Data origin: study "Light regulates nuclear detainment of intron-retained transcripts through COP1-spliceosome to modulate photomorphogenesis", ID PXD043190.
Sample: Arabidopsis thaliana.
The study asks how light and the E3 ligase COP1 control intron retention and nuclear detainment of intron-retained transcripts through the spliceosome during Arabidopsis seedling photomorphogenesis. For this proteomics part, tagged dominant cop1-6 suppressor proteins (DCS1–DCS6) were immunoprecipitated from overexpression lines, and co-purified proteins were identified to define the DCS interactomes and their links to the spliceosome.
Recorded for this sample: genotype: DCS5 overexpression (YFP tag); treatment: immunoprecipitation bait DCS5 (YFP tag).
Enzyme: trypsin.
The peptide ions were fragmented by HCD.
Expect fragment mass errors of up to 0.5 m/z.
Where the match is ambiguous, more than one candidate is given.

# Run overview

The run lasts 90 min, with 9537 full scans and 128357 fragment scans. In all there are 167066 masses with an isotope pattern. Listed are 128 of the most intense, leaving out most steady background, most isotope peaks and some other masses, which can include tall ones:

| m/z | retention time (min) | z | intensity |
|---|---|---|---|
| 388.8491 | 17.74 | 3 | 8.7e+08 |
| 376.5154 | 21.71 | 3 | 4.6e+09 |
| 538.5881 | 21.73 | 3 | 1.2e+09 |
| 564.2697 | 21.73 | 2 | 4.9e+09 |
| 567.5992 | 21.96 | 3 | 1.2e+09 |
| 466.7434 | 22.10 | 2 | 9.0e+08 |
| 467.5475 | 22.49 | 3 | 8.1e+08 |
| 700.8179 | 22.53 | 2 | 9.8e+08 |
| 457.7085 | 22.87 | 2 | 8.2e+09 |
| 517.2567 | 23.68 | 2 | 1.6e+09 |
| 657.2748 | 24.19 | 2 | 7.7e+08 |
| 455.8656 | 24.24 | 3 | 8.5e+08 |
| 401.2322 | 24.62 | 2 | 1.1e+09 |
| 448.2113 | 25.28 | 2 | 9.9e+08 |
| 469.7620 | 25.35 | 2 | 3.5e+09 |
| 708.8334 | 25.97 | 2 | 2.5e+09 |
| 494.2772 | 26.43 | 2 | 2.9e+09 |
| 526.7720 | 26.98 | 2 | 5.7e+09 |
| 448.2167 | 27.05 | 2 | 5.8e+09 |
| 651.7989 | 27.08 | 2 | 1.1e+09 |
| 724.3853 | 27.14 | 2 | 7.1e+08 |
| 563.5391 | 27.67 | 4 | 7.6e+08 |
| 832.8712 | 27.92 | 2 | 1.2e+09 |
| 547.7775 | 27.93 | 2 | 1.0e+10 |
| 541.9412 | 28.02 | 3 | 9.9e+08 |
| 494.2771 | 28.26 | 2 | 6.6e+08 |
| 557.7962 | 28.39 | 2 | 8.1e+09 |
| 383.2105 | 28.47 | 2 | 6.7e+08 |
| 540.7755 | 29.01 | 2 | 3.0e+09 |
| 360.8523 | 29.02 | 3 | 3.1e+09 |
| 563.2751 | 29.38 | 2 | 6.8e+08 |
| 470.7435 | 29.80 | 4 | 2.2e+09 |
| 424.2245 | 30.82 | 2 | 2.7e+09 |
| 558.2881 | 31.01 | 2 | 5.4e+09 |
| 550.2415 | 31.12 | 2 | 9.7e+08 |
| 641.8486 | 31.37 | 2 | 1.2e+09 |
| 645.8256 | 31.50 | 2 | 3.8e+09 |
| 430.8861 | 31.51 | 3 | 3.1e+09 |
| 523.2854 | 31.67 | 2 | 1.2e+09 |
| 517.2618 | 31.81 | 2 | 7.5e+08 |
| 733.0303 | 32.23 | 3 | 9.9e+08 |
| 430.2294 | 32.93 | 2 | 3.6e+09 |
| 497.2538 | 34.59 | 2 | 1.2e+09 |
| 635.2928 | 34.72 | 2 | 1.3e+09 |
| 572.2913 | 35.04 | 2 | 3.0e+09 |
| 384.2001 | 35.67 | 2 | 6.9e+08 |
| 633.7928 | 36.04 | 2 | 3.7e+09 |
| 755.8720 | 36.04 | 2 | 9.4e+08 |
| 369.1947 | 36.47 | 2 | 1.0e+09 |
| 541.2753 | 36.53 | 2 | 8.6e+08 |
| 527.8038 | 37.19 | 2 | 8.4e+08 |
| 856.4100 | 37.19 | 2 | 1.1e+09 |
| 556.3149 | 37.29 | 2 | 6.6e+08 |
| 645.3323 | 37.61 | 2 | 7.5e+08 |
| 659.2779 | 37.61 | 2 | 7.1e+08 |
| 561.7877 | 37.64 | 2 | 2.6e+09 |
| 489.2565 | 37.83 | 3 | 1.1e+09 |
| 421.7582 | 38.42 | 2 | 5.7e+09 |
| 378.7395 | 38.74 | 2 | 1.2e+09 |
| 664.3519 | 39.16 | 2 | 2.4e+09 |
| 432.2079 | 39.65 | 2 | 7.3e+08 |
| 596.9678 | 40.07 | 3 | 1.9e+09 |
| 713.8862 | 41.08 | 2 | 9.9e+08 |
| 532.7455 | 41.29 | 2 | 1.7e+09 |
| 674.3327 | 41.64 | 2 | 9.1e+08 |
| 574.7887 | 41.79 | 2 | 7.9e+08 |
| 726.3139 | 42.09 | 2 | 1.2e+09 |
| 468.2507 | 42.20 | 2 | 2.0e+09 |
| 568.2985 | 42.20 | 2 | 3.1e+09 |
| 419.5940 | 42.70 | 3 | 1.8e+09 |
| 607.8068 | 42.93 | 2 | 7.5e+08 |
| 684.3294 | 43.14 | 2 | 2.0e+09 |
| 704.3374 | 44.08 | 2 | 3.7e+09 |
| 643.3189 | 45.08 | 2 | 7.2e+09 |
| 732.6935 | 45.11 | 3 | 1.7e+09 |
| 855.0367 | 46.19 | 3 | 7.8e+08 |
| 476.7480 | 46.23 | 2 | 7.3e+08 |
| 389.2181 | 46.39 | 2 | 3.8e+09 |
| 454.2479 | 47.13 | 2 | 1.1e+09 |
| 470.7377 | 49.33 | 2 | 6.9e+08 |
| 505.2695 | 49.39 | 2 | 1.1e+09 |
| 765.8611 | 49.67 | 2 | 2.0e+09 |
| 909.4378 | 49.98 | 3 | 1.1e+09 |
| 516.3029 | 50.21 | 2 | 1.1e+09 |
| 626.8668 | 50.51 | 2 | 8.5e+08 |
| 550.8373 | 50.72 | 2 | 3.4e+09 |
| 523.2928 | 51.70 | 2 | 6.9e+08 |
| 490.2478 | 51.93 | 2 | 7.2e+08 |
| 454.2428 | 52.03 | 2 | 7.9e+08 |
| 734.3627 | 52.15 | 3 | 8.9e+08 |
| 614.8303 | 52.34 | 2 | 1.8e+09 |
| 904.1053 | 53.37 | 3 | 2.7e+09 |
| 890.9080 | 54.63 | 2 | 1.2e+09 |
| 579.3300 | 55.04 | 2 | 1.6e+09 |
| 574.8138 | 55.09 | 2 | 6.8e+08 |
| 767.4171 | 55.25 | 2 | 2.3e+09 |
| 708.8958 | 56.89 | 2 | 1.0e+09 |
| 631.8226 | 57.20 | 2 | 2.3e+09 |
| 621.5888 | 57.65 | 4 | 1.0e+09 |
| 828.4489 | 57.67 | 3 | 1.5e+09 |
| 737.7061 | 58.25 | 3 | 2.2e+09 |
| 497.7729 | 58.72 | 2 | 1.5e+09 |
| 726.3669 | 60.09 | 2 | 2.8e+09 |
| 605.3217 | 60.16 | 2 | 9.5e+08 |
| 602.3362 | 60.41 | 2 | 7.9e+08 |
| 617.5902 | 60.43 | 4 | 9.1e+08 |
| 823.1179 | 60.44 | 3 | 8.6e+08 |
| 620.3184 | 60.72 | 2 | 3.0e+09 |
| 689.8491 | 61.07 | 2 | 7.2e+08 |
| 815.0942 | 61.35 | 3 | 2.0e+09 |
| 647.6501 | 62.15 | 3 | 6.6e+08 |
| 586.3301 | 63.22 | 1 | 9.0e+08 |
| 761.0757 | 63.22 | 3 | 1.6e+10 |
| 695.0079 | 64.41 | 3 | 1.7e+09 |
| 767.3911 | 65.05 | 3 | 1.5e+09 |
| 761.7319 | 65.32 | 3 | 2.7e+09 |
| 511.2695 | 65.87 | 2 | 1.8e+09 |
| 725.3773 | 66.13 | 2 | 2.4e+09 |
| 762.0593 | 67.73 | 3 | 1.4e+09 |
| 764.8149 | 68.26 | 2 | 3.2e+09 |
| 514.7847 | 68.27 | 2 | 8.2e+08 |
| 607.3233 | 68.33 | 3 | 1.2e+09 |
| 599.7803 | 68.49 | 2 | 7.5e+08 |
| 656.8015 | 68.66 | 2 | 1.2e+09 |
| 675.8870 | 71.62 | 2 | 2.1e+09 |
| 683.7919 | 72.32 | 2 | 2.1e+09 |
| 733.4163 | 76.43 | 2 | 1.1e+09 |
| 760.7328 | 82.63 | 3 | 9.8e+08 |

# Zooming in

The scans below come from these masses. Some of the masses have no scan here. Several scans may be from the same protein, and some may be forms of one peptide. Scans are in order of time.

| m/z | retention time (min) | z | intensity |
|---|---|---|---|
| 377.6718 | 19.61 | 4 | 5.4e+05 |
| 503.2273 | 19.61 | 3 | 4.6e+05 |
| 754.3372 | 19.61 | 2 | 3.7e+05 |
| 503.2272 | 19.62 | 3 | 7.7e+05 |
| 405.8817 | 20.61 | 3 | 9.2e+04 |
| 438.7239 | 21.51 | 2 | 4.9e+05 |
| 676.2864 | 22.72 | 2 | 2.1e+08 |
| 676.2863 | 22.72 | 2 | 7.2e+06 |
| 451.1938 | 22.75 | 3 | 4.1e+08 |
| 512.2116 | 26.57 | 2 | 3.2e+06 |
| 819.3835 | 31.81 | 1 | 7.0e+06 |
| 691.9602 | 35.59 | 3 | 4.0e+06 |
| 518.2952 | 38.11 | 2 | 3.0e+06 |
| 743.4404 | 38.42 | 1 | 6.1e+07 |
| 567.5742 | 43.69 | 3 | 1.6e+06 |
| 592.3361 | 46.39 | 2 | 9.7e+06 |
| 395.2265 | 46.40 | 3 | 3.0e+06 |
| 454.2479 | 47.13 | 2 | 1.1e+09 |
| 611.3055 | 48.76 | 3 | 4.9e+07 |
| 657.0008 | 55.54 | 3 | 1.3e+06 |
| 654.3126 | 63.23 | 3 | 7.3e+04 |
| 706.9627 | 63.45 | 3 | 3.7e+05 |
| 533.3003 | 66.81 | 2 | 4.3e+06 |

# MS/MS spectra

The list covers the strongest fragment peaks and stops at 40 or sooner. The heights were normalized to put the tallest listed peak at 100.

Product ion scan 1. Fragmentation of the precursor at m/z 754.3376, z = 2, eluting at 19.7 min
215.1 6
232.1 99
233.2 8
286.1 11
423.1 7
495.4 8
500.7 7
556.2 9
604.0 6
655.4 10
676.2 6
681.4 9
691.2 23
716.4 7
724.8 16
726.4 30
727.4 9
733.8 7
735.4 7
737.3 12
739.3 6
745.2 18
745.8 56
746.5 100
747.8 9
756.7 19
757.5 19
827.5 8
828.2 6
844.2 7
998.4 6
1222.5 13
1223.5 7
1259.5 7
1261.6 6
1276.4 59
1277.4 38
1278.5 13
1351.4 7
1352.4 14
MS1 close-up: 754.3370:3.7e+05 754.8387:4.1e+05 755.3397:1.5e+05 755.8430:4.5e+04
Hits:
1. REHGNSPGYYDGR | high
Annotation: 232.1 -> y2; 827.5 -> y7; 1222.5 -> y11; 1351.4 -> y12; 676.2 -> y12²⁺; 286.1 -> b2; 423.1 -> b3; 681.4 -> b6; 998.4 -> b9; 1276.4 -> b11; 215.1 -> y2-NH3; 655.4 -> y5-H2O; 1259.5 -> b11-NH3; 745.8 -> precursor-H2O²⁺; 1223.5 -> y11+i; 1277.4 -> b11+i

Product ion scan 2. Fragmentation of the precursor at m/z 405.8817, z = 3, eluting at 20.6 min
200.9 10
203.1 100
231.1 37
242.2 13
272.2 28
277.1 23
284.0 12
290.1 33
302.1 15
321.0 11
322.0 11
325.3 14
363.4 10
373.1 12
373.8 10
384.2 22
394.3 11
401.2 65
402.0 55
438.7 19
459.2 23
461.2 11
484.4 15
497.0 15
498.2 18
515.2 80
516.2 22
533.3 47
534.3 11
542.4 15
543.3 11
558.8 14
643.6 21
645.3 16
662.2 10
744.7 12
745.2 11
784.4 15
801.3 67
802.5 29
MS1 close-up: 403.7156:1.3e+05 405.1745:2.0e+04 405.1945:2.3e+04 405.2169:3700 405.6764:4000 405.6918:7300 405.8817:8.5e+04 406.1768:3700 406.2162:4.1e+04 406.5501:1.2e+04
Hits:
1. TEAIGTKNPER | high
Annotation: 401.2 -> y3; 515.2 -> y4; 322.0 -> y5²⁺; 801.3 -> y7; 231.1 -> b2; 302.1 -> b3; 498.2 -> y4-NH3; 784.4 -> y7-NH3; 203.1 -> a2; 516.2 -> y4+i; 802.5 -> y7+i

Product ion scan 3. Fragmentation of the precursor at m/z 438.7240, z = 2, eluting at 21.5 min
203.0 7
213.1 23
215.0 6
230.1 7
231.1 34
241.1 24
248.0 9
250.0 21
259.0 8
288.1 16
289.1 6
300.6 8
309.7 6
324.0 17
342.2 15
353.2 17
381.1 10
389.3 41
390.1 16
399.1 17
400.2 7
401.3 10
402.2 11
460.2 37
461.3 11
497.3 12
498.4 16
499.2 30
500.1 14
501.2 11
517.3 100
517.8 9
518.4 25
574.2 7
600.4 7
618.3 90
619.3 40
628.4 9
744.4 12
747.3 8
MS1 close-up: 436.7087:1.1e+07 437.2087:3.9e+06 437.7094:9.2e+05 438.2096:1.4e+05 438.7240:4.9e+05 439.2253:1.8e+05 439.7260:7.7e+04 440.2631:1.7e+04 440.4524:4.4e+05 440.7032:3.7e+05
Hits:
1. EETGATIR | high
Annotation: 288.1 -> y2; 389.3 -> y3; 460.2 -> y4; 517.3 -> y5; 618.3 -> y6; 309.7 -> y6²⁺; 747.3 -> y7; 259.0 -> b2; 600.4 -> y6-H2O; 241.1 -> b2-H2O; 342.2 -> b3-H2O; 399.1 -> b4-H2O; 231.1 -> a2; 461.3 -> y4+i; 619.3 -> y6+i

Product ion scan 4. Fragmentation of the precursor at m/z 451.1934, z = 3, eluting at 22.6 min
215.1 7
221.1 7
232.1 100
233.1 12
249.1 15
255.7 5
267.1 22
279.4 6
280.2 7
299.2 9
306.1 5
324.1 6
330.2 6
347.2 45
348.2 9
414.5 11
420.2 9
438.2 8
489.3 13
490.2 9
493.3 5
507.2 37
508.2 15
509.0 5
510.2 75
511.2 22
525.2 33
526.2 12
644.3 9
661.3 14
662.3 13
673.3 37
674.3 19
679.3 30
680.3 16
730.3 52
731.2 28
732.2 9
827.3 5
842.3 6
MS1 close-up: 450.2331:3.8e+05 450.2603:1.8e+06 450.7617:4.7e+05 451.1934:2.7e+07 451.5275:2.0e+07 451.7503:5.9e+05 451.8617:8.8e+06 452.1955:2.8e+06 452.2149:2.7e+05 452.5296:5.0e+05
Relative to scan 1, this peptide measures about 156.10 Da lighter. The peaks in common include scan 1's y2 and y7. Moved by the same mass: that scan's b3 to 267.1 (b2 here), b6 to 525.2 (b5 here), b9 to 842.3 (b8 here).
Hits:
1. EHGNSPGYYDGR | high
Annotation: 232.1 -> y2; 347.2 -> y3; 510.2 -> y4; 255.7 -> y4²⁺; 673.3 -> y5; 730.3 -> y6; 827.3 -> y7; 414.5 -> y7²⁺; 267.1 -> b2; 324.1 -> b3; 438.2 -> b4; 525.2 -> b5; 679.3 -> b7; 842.3 -> b8; 215.1 -> y2-NH3; 330.2 -> y3-NH3; 493.3 -> y4-NH3; 249.1 -> b2-H2O; 306.1 -> b3-H2O; 420.2 -> b4-H2O; 507.2 -> b5-H2O; 511.2 -> y4+i; 526.2 -> b5+i; 674.3 -> y5+i; 680.3 -> b7+i; 731.2 -> y6+i

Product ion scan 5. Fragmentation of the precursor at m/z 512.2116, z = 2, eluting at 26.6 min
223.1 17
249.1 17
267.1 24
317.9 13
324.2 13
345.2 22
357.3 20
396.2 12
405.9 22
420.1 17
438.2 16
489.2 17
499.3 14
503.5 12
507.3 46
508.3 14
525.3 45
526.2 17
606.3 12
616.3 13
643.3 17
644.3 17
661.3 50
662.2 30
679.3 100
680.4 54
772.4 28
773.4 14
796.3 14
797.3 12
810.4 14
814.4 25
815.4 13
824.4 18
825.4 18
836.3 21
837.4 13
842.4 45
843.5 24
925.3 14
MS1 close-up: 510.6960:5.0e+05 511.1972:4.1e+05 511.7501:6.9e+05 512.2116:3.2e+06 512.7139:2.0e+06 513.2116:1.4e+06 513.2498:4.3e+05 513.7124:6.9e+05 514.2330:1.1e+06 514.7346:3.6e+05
Compared with scan 4, this peptide measures about 328.15 Da lighter. Recurring here: scan 4's b2, b3, b4, b5, b7 and b8. Shifted by that mass: that scan's y5 to 345.2 (y2 here), y7 to 499.3 (y4 here).
Hits:
1. EHGNSPGYY | high
Annotation: 345.2 -> y2; 499.3 -> y4; 267.1 -> b2; 324.2 -> b3; 438.2 -> b4; 525.3 -> b5; 679.3 -> b7; 842.4 -> b8; 249.1 -> b2-H2O; 420.1 -> b4-H2O; 507.3 -> b5-H2O; 661.3 -> b7-H2O; 824.4 -> b8-H2O; 825.4 -> b8-NH3; 814.4 -> a8; 503.5 -> precursor-H2O²⁺; 508.3 -> b5-H2O+i; 526.2 -> b5+i; 680.4 -> b7+i; 843.5 -> b8+i

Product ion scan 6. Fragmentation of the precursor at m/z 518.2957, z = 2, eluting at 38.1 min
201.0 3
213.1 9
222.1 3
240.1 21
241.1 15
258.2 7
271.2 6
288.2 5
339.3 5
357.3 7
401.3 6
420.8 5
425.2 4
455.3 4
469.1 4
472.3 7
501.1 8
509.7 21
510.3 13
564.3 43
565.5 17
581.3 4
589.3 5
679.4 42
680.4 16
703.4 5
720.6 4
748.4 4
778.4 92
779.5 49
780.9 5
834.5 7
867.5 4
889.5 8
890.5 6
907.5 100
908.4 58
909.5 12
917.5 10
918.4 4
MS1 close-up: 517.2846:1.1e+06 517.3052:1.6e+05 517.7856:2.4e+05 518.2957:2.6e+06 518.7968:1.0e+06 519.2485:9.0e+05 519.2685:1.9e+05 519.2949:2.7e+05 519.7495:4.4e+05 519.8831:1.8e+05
Hits:
1. KEVDYLLR | low
2. KEVDYLIR | low
The I/L forms fit the peaks equally well.
Annotation, assuming the first: 288.2 -> y2; 401.3 -> y3; 564.3 -> y4; 679.4 -> y5; 778.4 -> y6; 907.5 -> y7; 258.2 -> b2; 357.3 -> b3; 472.3 -> b4; 748.4 -> b6; 271.2 -> y2-NH3; 889.5 -> y7-H2O; 240.1 -> b2-H2O; 339.3 -> b3-H2O; 455.3 -> b4-NH3; 565.5 -> y4+i; 680.4 -> y5+i; 779.5 -> y6+i; 908.4 -> y7+i

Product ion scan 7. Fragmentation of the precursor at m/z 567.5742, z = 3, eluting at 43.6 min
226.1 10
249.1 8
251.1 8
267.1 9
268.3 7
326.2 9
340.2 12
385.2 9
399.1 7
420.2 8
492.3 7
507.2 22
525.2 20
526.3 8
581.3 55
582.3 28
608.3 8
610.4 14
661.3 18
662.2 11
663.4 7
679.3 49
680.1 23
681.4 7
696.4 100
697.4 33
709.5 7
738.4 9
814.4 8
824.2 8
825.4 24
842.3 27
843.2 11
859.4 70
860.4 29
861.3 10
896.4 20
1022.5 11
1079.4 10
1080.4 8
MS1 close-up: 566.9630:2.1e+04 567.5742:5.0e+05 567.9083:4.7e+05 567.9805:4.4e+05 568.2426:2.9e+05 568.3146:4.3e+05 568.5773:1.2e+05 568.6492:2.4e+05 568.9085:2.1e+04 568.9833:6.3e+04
Relative to scan 4, this peptide measures about 349.14 Da heavier. The peaks in common include that scan's b2, b5, b7 and b8. Moved by the same mass: that scan's y2 to 581.3 (y4 here), y3 to 696.4 (y5 here), y4 to 859.4 (y6 here), y5 to 1022.5 (y7 here), y6 to 1079.4 (y8 here).
Hits:
1. EHGNSPGYYDGRYW | high
Annotation: 581.3 -> y4; 696.4 -> y5; 859.4 -> y6; 1022.5 -> y7; 1079.4 -> y8; 267.1 -> b2; 525.2 -> b5; 679.3 -> b7; 340.2 -> b7²⁺; 842.3 -> b8; 249.1 -> b2-H2O; 420.2 -> b4-H2O; 661.3 -> b7-H2O; 824.2 -> b8-H2O; 507.2 -> b5-H2O or y3-NH3; 526.3 -> b5+i; 582.3 -> y4+i; 680.1 -> b7+i; 697.4 -> y5+i; 843.2 -> b8+i; 860.4 -> y6+i; 1080.4 -> y8+i

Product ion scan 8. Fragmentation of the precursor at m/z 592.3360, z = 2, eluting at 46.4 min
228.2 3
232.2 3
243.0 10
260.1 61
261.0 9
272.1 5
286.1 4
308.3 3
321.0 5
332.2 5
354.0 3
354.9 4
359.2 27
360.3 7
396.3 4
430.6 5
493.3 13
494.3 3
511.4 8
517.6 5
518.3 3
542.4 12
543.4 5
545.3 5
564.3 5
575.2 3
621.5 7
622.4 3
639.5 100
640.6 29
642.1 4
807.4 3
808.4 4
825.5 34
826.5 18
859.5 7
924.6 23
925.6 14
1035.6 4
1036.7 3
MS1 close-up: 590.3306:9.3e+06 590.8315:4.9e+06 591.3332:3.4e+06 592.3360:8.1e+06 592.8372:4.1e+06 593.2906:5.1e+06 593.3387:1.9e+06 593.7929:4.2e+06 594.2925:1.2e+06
Hits:
1. MQVWPPIGKK | high
Annotation: 332.2 -> y3; 542.4 -> y5; 639.5 -> y6; 825.5 -> y7; 924.6 -> y8; 260.1 -> b2; 359.2 -> b3; 545.3 -> b4; 621.5 -> y6-H2O; 808.4 -> y7-NH3; 1035.6 -> y9-NH3; 243.0 -> b2-NH3; 232.2 -> a2; 360.3 -> b3+i; 543.4 -> y5+i; 640.6 -> y6+i; 826.5 -> y7+i; 925.6 -> y8+i; 1036.7 -> y9-NH3+i

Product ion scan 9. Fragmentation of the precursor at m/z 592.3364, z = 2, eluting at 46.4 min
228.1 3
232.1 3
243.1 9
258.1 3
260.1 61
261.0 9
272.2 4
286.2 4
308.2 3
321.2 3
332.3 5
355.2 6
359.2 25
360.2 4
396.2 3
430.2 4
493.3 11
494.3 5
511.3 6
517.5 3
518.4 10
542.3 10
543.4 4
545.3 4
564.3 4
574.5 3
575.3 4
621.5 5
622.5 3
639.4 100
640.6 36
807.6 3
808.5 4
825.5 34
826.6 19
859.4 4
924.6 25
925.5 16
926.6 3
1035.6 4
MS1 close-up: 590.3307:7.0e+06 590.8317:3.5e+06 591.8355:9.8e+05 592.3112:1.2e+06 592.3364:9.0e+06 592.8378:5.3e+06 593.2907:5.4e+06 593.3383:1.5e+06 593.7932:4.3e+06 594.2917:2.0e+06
The same precursor as scan 8 and at about the same time. Shared peaks include scan 8's b2, b3, b4, y3, y5, y6, y7 and y8.
Hits:
1. MQVWPPIGKK | high
Annotation: 332.3 -> y3; 542.3 -> y5; 639.4 -> y6; 825.5 -> y7; 924.6 -> y8; 260.1 -> b2; 359.2 -> b3; 545.3 -> b4; 258.1 -> y2-NH3; 621.5 -> y6-H2O; 807.6 -> y7-H2O; 808.5 -> y7-NH3; 1035.6 -> y9-NH3; 243.1 -> b2-NH3; 232.1 -> a2; 360.2 -> b3+i; 543.4 -> y5+i; 640.6 -> y6+i; 826.6 -> y7+i; 925.5 -> y8+i

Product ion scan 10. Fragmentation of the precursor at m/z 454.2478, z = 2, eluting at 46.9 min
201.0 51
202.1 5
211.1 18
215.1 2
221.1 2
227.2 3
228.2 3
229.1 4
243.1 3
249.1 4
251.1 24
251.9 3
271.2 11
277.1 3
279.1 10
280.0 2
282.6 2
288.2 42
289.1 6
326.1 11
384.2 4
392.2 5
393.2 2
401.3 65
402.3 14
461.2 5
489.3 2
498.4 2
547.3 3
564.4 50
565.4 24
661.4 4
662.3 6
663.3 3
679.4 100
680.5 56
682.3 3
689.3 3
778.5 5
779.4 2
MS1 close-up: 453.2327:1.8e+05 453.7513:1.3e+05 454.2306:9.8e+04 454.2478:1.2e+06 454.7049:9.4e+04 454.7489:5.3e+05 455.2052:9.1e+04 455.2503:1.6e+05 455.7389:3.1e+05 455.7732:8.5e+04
Hits:
1. EVDYLLR | low
2. EVDYLIR | low
The I/L forms fit the peaks equally well.
Annotation, assuming the first: 288.2 -> y2; 401.3 -> y3; 564.4 -> y4; 679.4 -> y5; 778.5 -> y6; 229.1 -> b2; 271.2 -> y2-NH3; 384.2 -> y3-NH3; 547.3 -> y4-NH3; 661.4 -> y5-H2O; 662.3 -> y5-NH3; 211.1 -> b2-H2O; 326.1 -> b3-H2O; 489.3 -> b4-H2O; 201.0 -> a2; 402.3 -> y3+i; 565.4 -> y4+i; 663.3 -> y5-NH3+i; 680.5 -> y5+i; 779.4 -> y6+i

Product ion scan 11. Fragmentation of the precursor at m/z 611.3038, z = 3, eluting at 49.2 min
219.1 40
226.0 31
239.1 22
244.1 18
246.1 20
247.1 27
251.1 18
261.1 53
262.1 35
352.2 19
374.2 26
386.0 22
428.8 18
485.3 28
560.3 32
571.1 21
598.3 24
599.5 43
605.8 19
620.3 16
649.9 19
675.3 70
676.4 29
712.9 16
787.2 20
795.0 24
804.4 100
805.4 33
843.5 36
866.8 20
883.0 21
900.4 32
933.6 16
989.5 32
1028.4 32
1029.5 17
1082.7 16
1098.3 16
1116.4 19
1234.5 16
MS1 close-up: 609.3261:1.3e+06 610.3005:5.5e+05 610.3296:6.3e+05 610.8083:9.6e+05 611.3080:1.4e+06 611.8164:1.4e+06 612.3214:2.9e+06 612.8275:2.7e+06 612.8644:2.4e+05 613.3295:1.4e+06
Hits:
1. VFTHITGSGQEDWLNK | high
Annotation: 261.1 -> y2; 374.2 -> y3; 560.3 -> y4; 675.3 -> y5; 804.4 -> y6; 989.5 -> y8; 1234.5 -> y11; 866.8 -> y15²⁺; 247.1 -> b2; 485.3 -> b4; 598.3 -> b5; 900.4 -> b9; 1028.4 -> b10; 244.1 -> y2-NH3; 1116.4 -> y10-NH3; 219.1 -> a2; 843.5 -> b15²⁺ or b8; 676.4 -> y5+i; 805.4 -> y6+i; 1029.5 -> b10+i

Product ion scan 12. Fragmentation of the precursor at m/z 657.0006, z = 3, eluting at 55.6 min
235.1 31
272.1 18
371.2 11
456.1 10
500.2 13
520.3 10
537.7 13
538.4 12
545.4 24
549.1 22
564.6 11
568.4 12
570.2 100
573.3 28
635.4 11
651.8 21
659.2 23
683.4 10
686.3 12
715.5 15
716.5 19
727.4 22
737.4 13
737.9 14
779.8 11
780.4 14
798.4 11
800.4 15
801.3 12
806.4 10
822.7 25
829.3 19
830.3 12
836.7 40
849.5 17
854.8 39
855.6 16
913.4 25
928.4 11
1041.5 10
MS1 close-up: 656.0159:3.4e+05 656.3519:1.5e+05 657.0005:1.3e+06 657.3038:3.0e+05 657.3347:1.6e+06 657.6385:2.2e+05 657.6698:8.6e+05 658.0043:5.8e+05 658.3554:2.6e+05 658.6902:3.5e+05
Hits:
1. GGFPHYGIVKDDYLM(ox)IK | high
Annotation: 520.3 -> y4; 683.4 -> y5; 798.4 -> y6; 913.4 -> y7; 1041.5 -> y8; 737.4 -> y12²⁺; 806.4 -> y13²⁺; 537.7 -> y13³⁺; 854.8 -> y14²⁺; 570.2 -> y14³⁺; 659.2 -> b6; 829.3 -> b8; 928.4 -> b9; 780.4 -> y6-H2O; 716.5 -> b13-H2O²⁺ or b7; 830.3 -> b8+i

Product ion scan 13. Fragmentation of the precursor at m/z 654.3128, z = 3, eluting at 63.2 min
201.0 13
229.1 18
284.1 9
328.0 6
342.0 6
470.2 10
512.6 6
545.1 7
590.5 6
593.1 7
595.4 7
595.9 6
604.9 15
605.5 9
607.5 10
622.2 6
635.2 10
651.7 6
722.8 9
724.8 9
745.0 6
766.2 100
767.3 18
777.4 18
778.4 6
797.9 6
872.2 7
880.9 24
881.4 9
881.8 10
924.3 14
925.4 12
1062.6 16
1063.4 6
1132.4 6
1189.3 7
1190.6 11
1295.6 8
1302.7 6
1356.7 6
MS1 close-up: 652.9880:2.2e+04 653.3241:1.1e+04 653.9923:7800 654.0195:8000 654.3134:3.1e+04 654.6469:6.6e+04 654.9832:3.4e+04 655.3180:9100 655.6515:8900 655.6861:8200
Hits:
1. SITEPMLGAHFGDAIMDR | fairly high
Annotation: 605.5 -> y5; 777.4 -> y7; 924.3 -> y8; 1132.4 -> y10; 595.4 -> y11²⁺; 1302.7 -> y12; 651.7 -> y12²⁺; 766.2 -> y14²⁺; 880.9 -> y16²⁺; 201.0 -> b2; 593.1 -> b11²⁺; 1356.7 -> b13; 284.1 -> b3-H2O; 778.4 -> y7+i

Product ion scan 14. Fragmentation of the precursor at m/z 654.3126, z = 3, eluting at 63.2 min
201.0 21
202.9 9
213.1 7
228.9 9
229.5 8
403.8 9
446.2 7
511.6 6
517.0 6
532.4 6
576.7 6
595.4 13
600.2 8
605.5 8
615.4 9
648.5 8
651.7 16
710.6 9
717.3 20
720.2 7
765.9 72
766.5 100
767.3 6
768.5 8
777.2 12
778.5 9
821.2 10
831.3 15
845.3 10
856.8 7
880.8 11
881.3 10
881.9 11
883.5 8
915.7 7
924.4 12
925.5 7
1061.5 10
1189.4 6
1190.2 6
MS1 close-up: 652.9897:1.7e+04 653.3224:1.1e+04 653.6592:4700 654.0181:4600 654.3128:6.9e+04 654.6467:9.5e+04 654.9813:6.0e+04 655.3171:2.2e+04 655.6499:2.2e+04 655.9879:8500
The same precursor as scan 13 and at about the same time. The peaks in common include scan 13's b2, y5, y7, y8, y11²⁺, y12²⁺, y14²⁺ and y16²⁺.
Hits:
1. SITEPMLGAHFGDAIMDR | high
Annotation: 605.5 -> y5; 720.2 -> y6; 777.2 -> y7; 924.4 -> y8; 1061.5 -> y9; 1189.4 -> y11; 595.4 -> y11²⁺; 651.7 -> y12²⁺; 717.3 -> y13²⁺; 765.9 -> y14²⁺; 880.8 -> y16²⁺; 201.0 -> b2; 648.5 -> precursor-H2O³⁺; 925.5 -> y8+i

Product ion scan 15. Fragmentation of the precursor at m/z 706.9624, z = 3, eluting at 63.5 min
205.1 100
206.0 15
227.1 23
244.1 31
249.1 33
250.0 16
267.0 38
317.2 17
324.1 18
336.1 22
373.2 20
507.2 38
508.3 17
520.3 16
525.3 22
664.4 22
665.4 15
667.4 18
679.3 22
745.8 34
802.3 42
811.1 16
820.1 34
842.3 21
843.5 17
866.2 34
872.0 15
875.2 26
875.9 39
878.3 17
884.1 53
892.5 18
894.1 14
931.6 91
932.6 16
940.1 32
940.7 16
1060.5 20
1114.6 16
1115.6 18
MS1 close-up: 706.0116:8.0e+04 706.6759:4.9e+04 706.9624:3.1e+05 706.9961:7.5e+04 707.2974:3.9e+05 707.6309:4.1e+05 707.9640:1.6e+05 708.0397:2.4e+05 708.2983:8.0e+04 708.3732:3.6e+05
Compared with scan 7, this peptide measures about 418.16 Da heavier. Shared peaks include scan 7's b2, b5, b7 and b8. Shifted by that mass: scan 7's y5 to 1114.6 (y8 here).
Hits:
1. EHGNSPGYYDGRYWTMW | high
Annotation: 205.1 -> y1; 336.1 -> y2; 1114.6 -> y8; 267.0 -> b2; 324.1 -> b3; 525.3 -> b5; 679.3 -> b7; 842.3 -> b8; 667.4 -> b12²⁺; 892.5 -> b15²⁺; 249.1 -> b2-H2O; 507.2 -> b5-H2O; 508.3 -> b5-H2O+i

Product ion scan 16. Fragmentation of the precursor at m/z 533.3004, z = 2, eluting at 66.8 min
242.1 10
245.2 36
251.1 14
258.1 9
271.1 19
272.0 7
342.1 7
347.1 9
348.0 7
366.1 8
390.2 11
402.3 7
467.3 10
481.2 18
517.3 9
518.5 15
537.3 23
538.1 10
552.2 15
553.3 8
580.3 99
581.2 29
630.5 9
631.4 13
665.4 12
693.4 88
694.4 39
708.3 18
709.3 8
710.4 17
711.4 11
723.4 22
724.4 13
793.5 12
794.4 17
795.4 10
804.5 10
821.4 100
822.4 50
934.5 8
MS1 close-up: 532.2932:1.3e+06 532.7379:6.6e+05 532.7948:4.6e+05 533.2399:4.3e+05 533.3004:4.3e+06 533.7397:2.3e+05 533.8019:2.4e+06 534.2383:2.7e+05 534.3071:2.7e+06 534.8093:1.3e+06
Hits:
1. LHDDVLQIL | high
Annotation: 245.2 -> y2; 251.1 -> b2; 366.1 -> b3; 481.2 -> b4; 580.3 -> b5; 693.4 -> b6; 347.1 -> b6²⁺; 821.4 -> b7; 934.5 -> b8; 804.5 -> b7-NH3; 402.3 -> b7-H2O²⁺; 665.4 -> a6; 793.5 -> a7; 581.2 -> b5+i; 694.4 -> b6+i; 822.4 -> b7+i

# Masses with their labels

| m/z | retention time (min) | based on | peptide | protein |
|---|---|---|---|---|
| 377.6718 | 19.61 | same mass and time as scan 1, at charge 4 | REHGNSPGYYDGR | RBCS-1A |
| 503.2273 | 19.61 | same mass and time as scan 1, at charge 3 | REHGNSPGYYDGR | RBCS-1A |
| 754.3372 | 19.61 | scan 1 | REHGNSPGYYDGR | RBCS-1A |
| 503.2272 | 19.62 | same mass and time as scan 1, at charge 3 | REHGNSPGYYDGR | RBCS-1A |
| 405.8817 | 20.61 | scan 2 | TEAIGTKNPER | LYK3 |
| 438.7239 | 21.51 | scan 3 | EETGATIR | OVA6 |
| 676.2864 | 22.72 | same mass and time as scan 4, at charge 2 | EHGNSPGYYDGR | RBCS-1A |
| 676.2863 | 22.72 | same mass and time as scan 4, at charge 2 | EHGNSPGYYDGR | RBCS-1A |
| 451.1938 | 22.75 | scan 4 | EHGNSPGYYDGR | RBCS-1A |
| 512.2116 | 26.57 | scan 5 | EHGNSPGYY | RBCS-1A |
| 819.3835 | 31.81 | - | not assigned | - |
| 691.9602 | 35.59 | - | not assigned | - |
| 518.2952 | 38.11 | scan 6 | KEVDYLLR (I or L uncertain) | RBCS-1A (or a close relative) |
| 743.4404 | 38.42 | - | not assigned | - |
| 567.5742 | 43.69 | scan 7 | EHGNSPGYYDGRYW | RBCS-1A |
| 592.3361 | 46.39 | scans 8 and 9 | MQVWPPIGKK | RBCS-1A |
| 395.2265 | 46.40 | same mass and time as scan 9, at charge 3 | MQVWPPIGKK | RBCS-1A |
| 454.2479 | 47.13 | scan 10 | EVDYLLR (I or L uncertain) | RBCS-1A (or a close relative) |
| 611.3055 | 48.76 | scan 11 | VFTHITGSGQEDWLNK | CXE12 |
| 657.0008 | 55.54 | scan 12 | GGFPHYGIVKDDYLM(ox)IK | ARP1 |
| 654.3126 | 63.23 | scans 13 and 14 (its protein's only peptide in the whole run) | SITEPMLGAHFGDAIMDR | At5g38020 (Q84MB1) (rests on one peptide) |
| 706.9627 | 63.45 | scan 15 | EHGNSPGYYDGRYWTMW | RBCS-1A |
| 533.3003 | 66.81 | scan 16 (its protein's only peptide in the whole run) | LHDDVLQIL | ILA (A0A178W5M3) (rests on one peptide) |

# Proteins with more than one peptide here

- Scans 1, 4, 5, 6, 7, 8, 9, 10 and 15: 8 peptides of Ribulose bisphosphate carboxylase small subunit 1A, chloroplastic (RBCS-1A, P10795). These scans cover residues 56-65, 83-90 and 108-125 of its 180 residues. 2 of the peptides could also come from a close relative.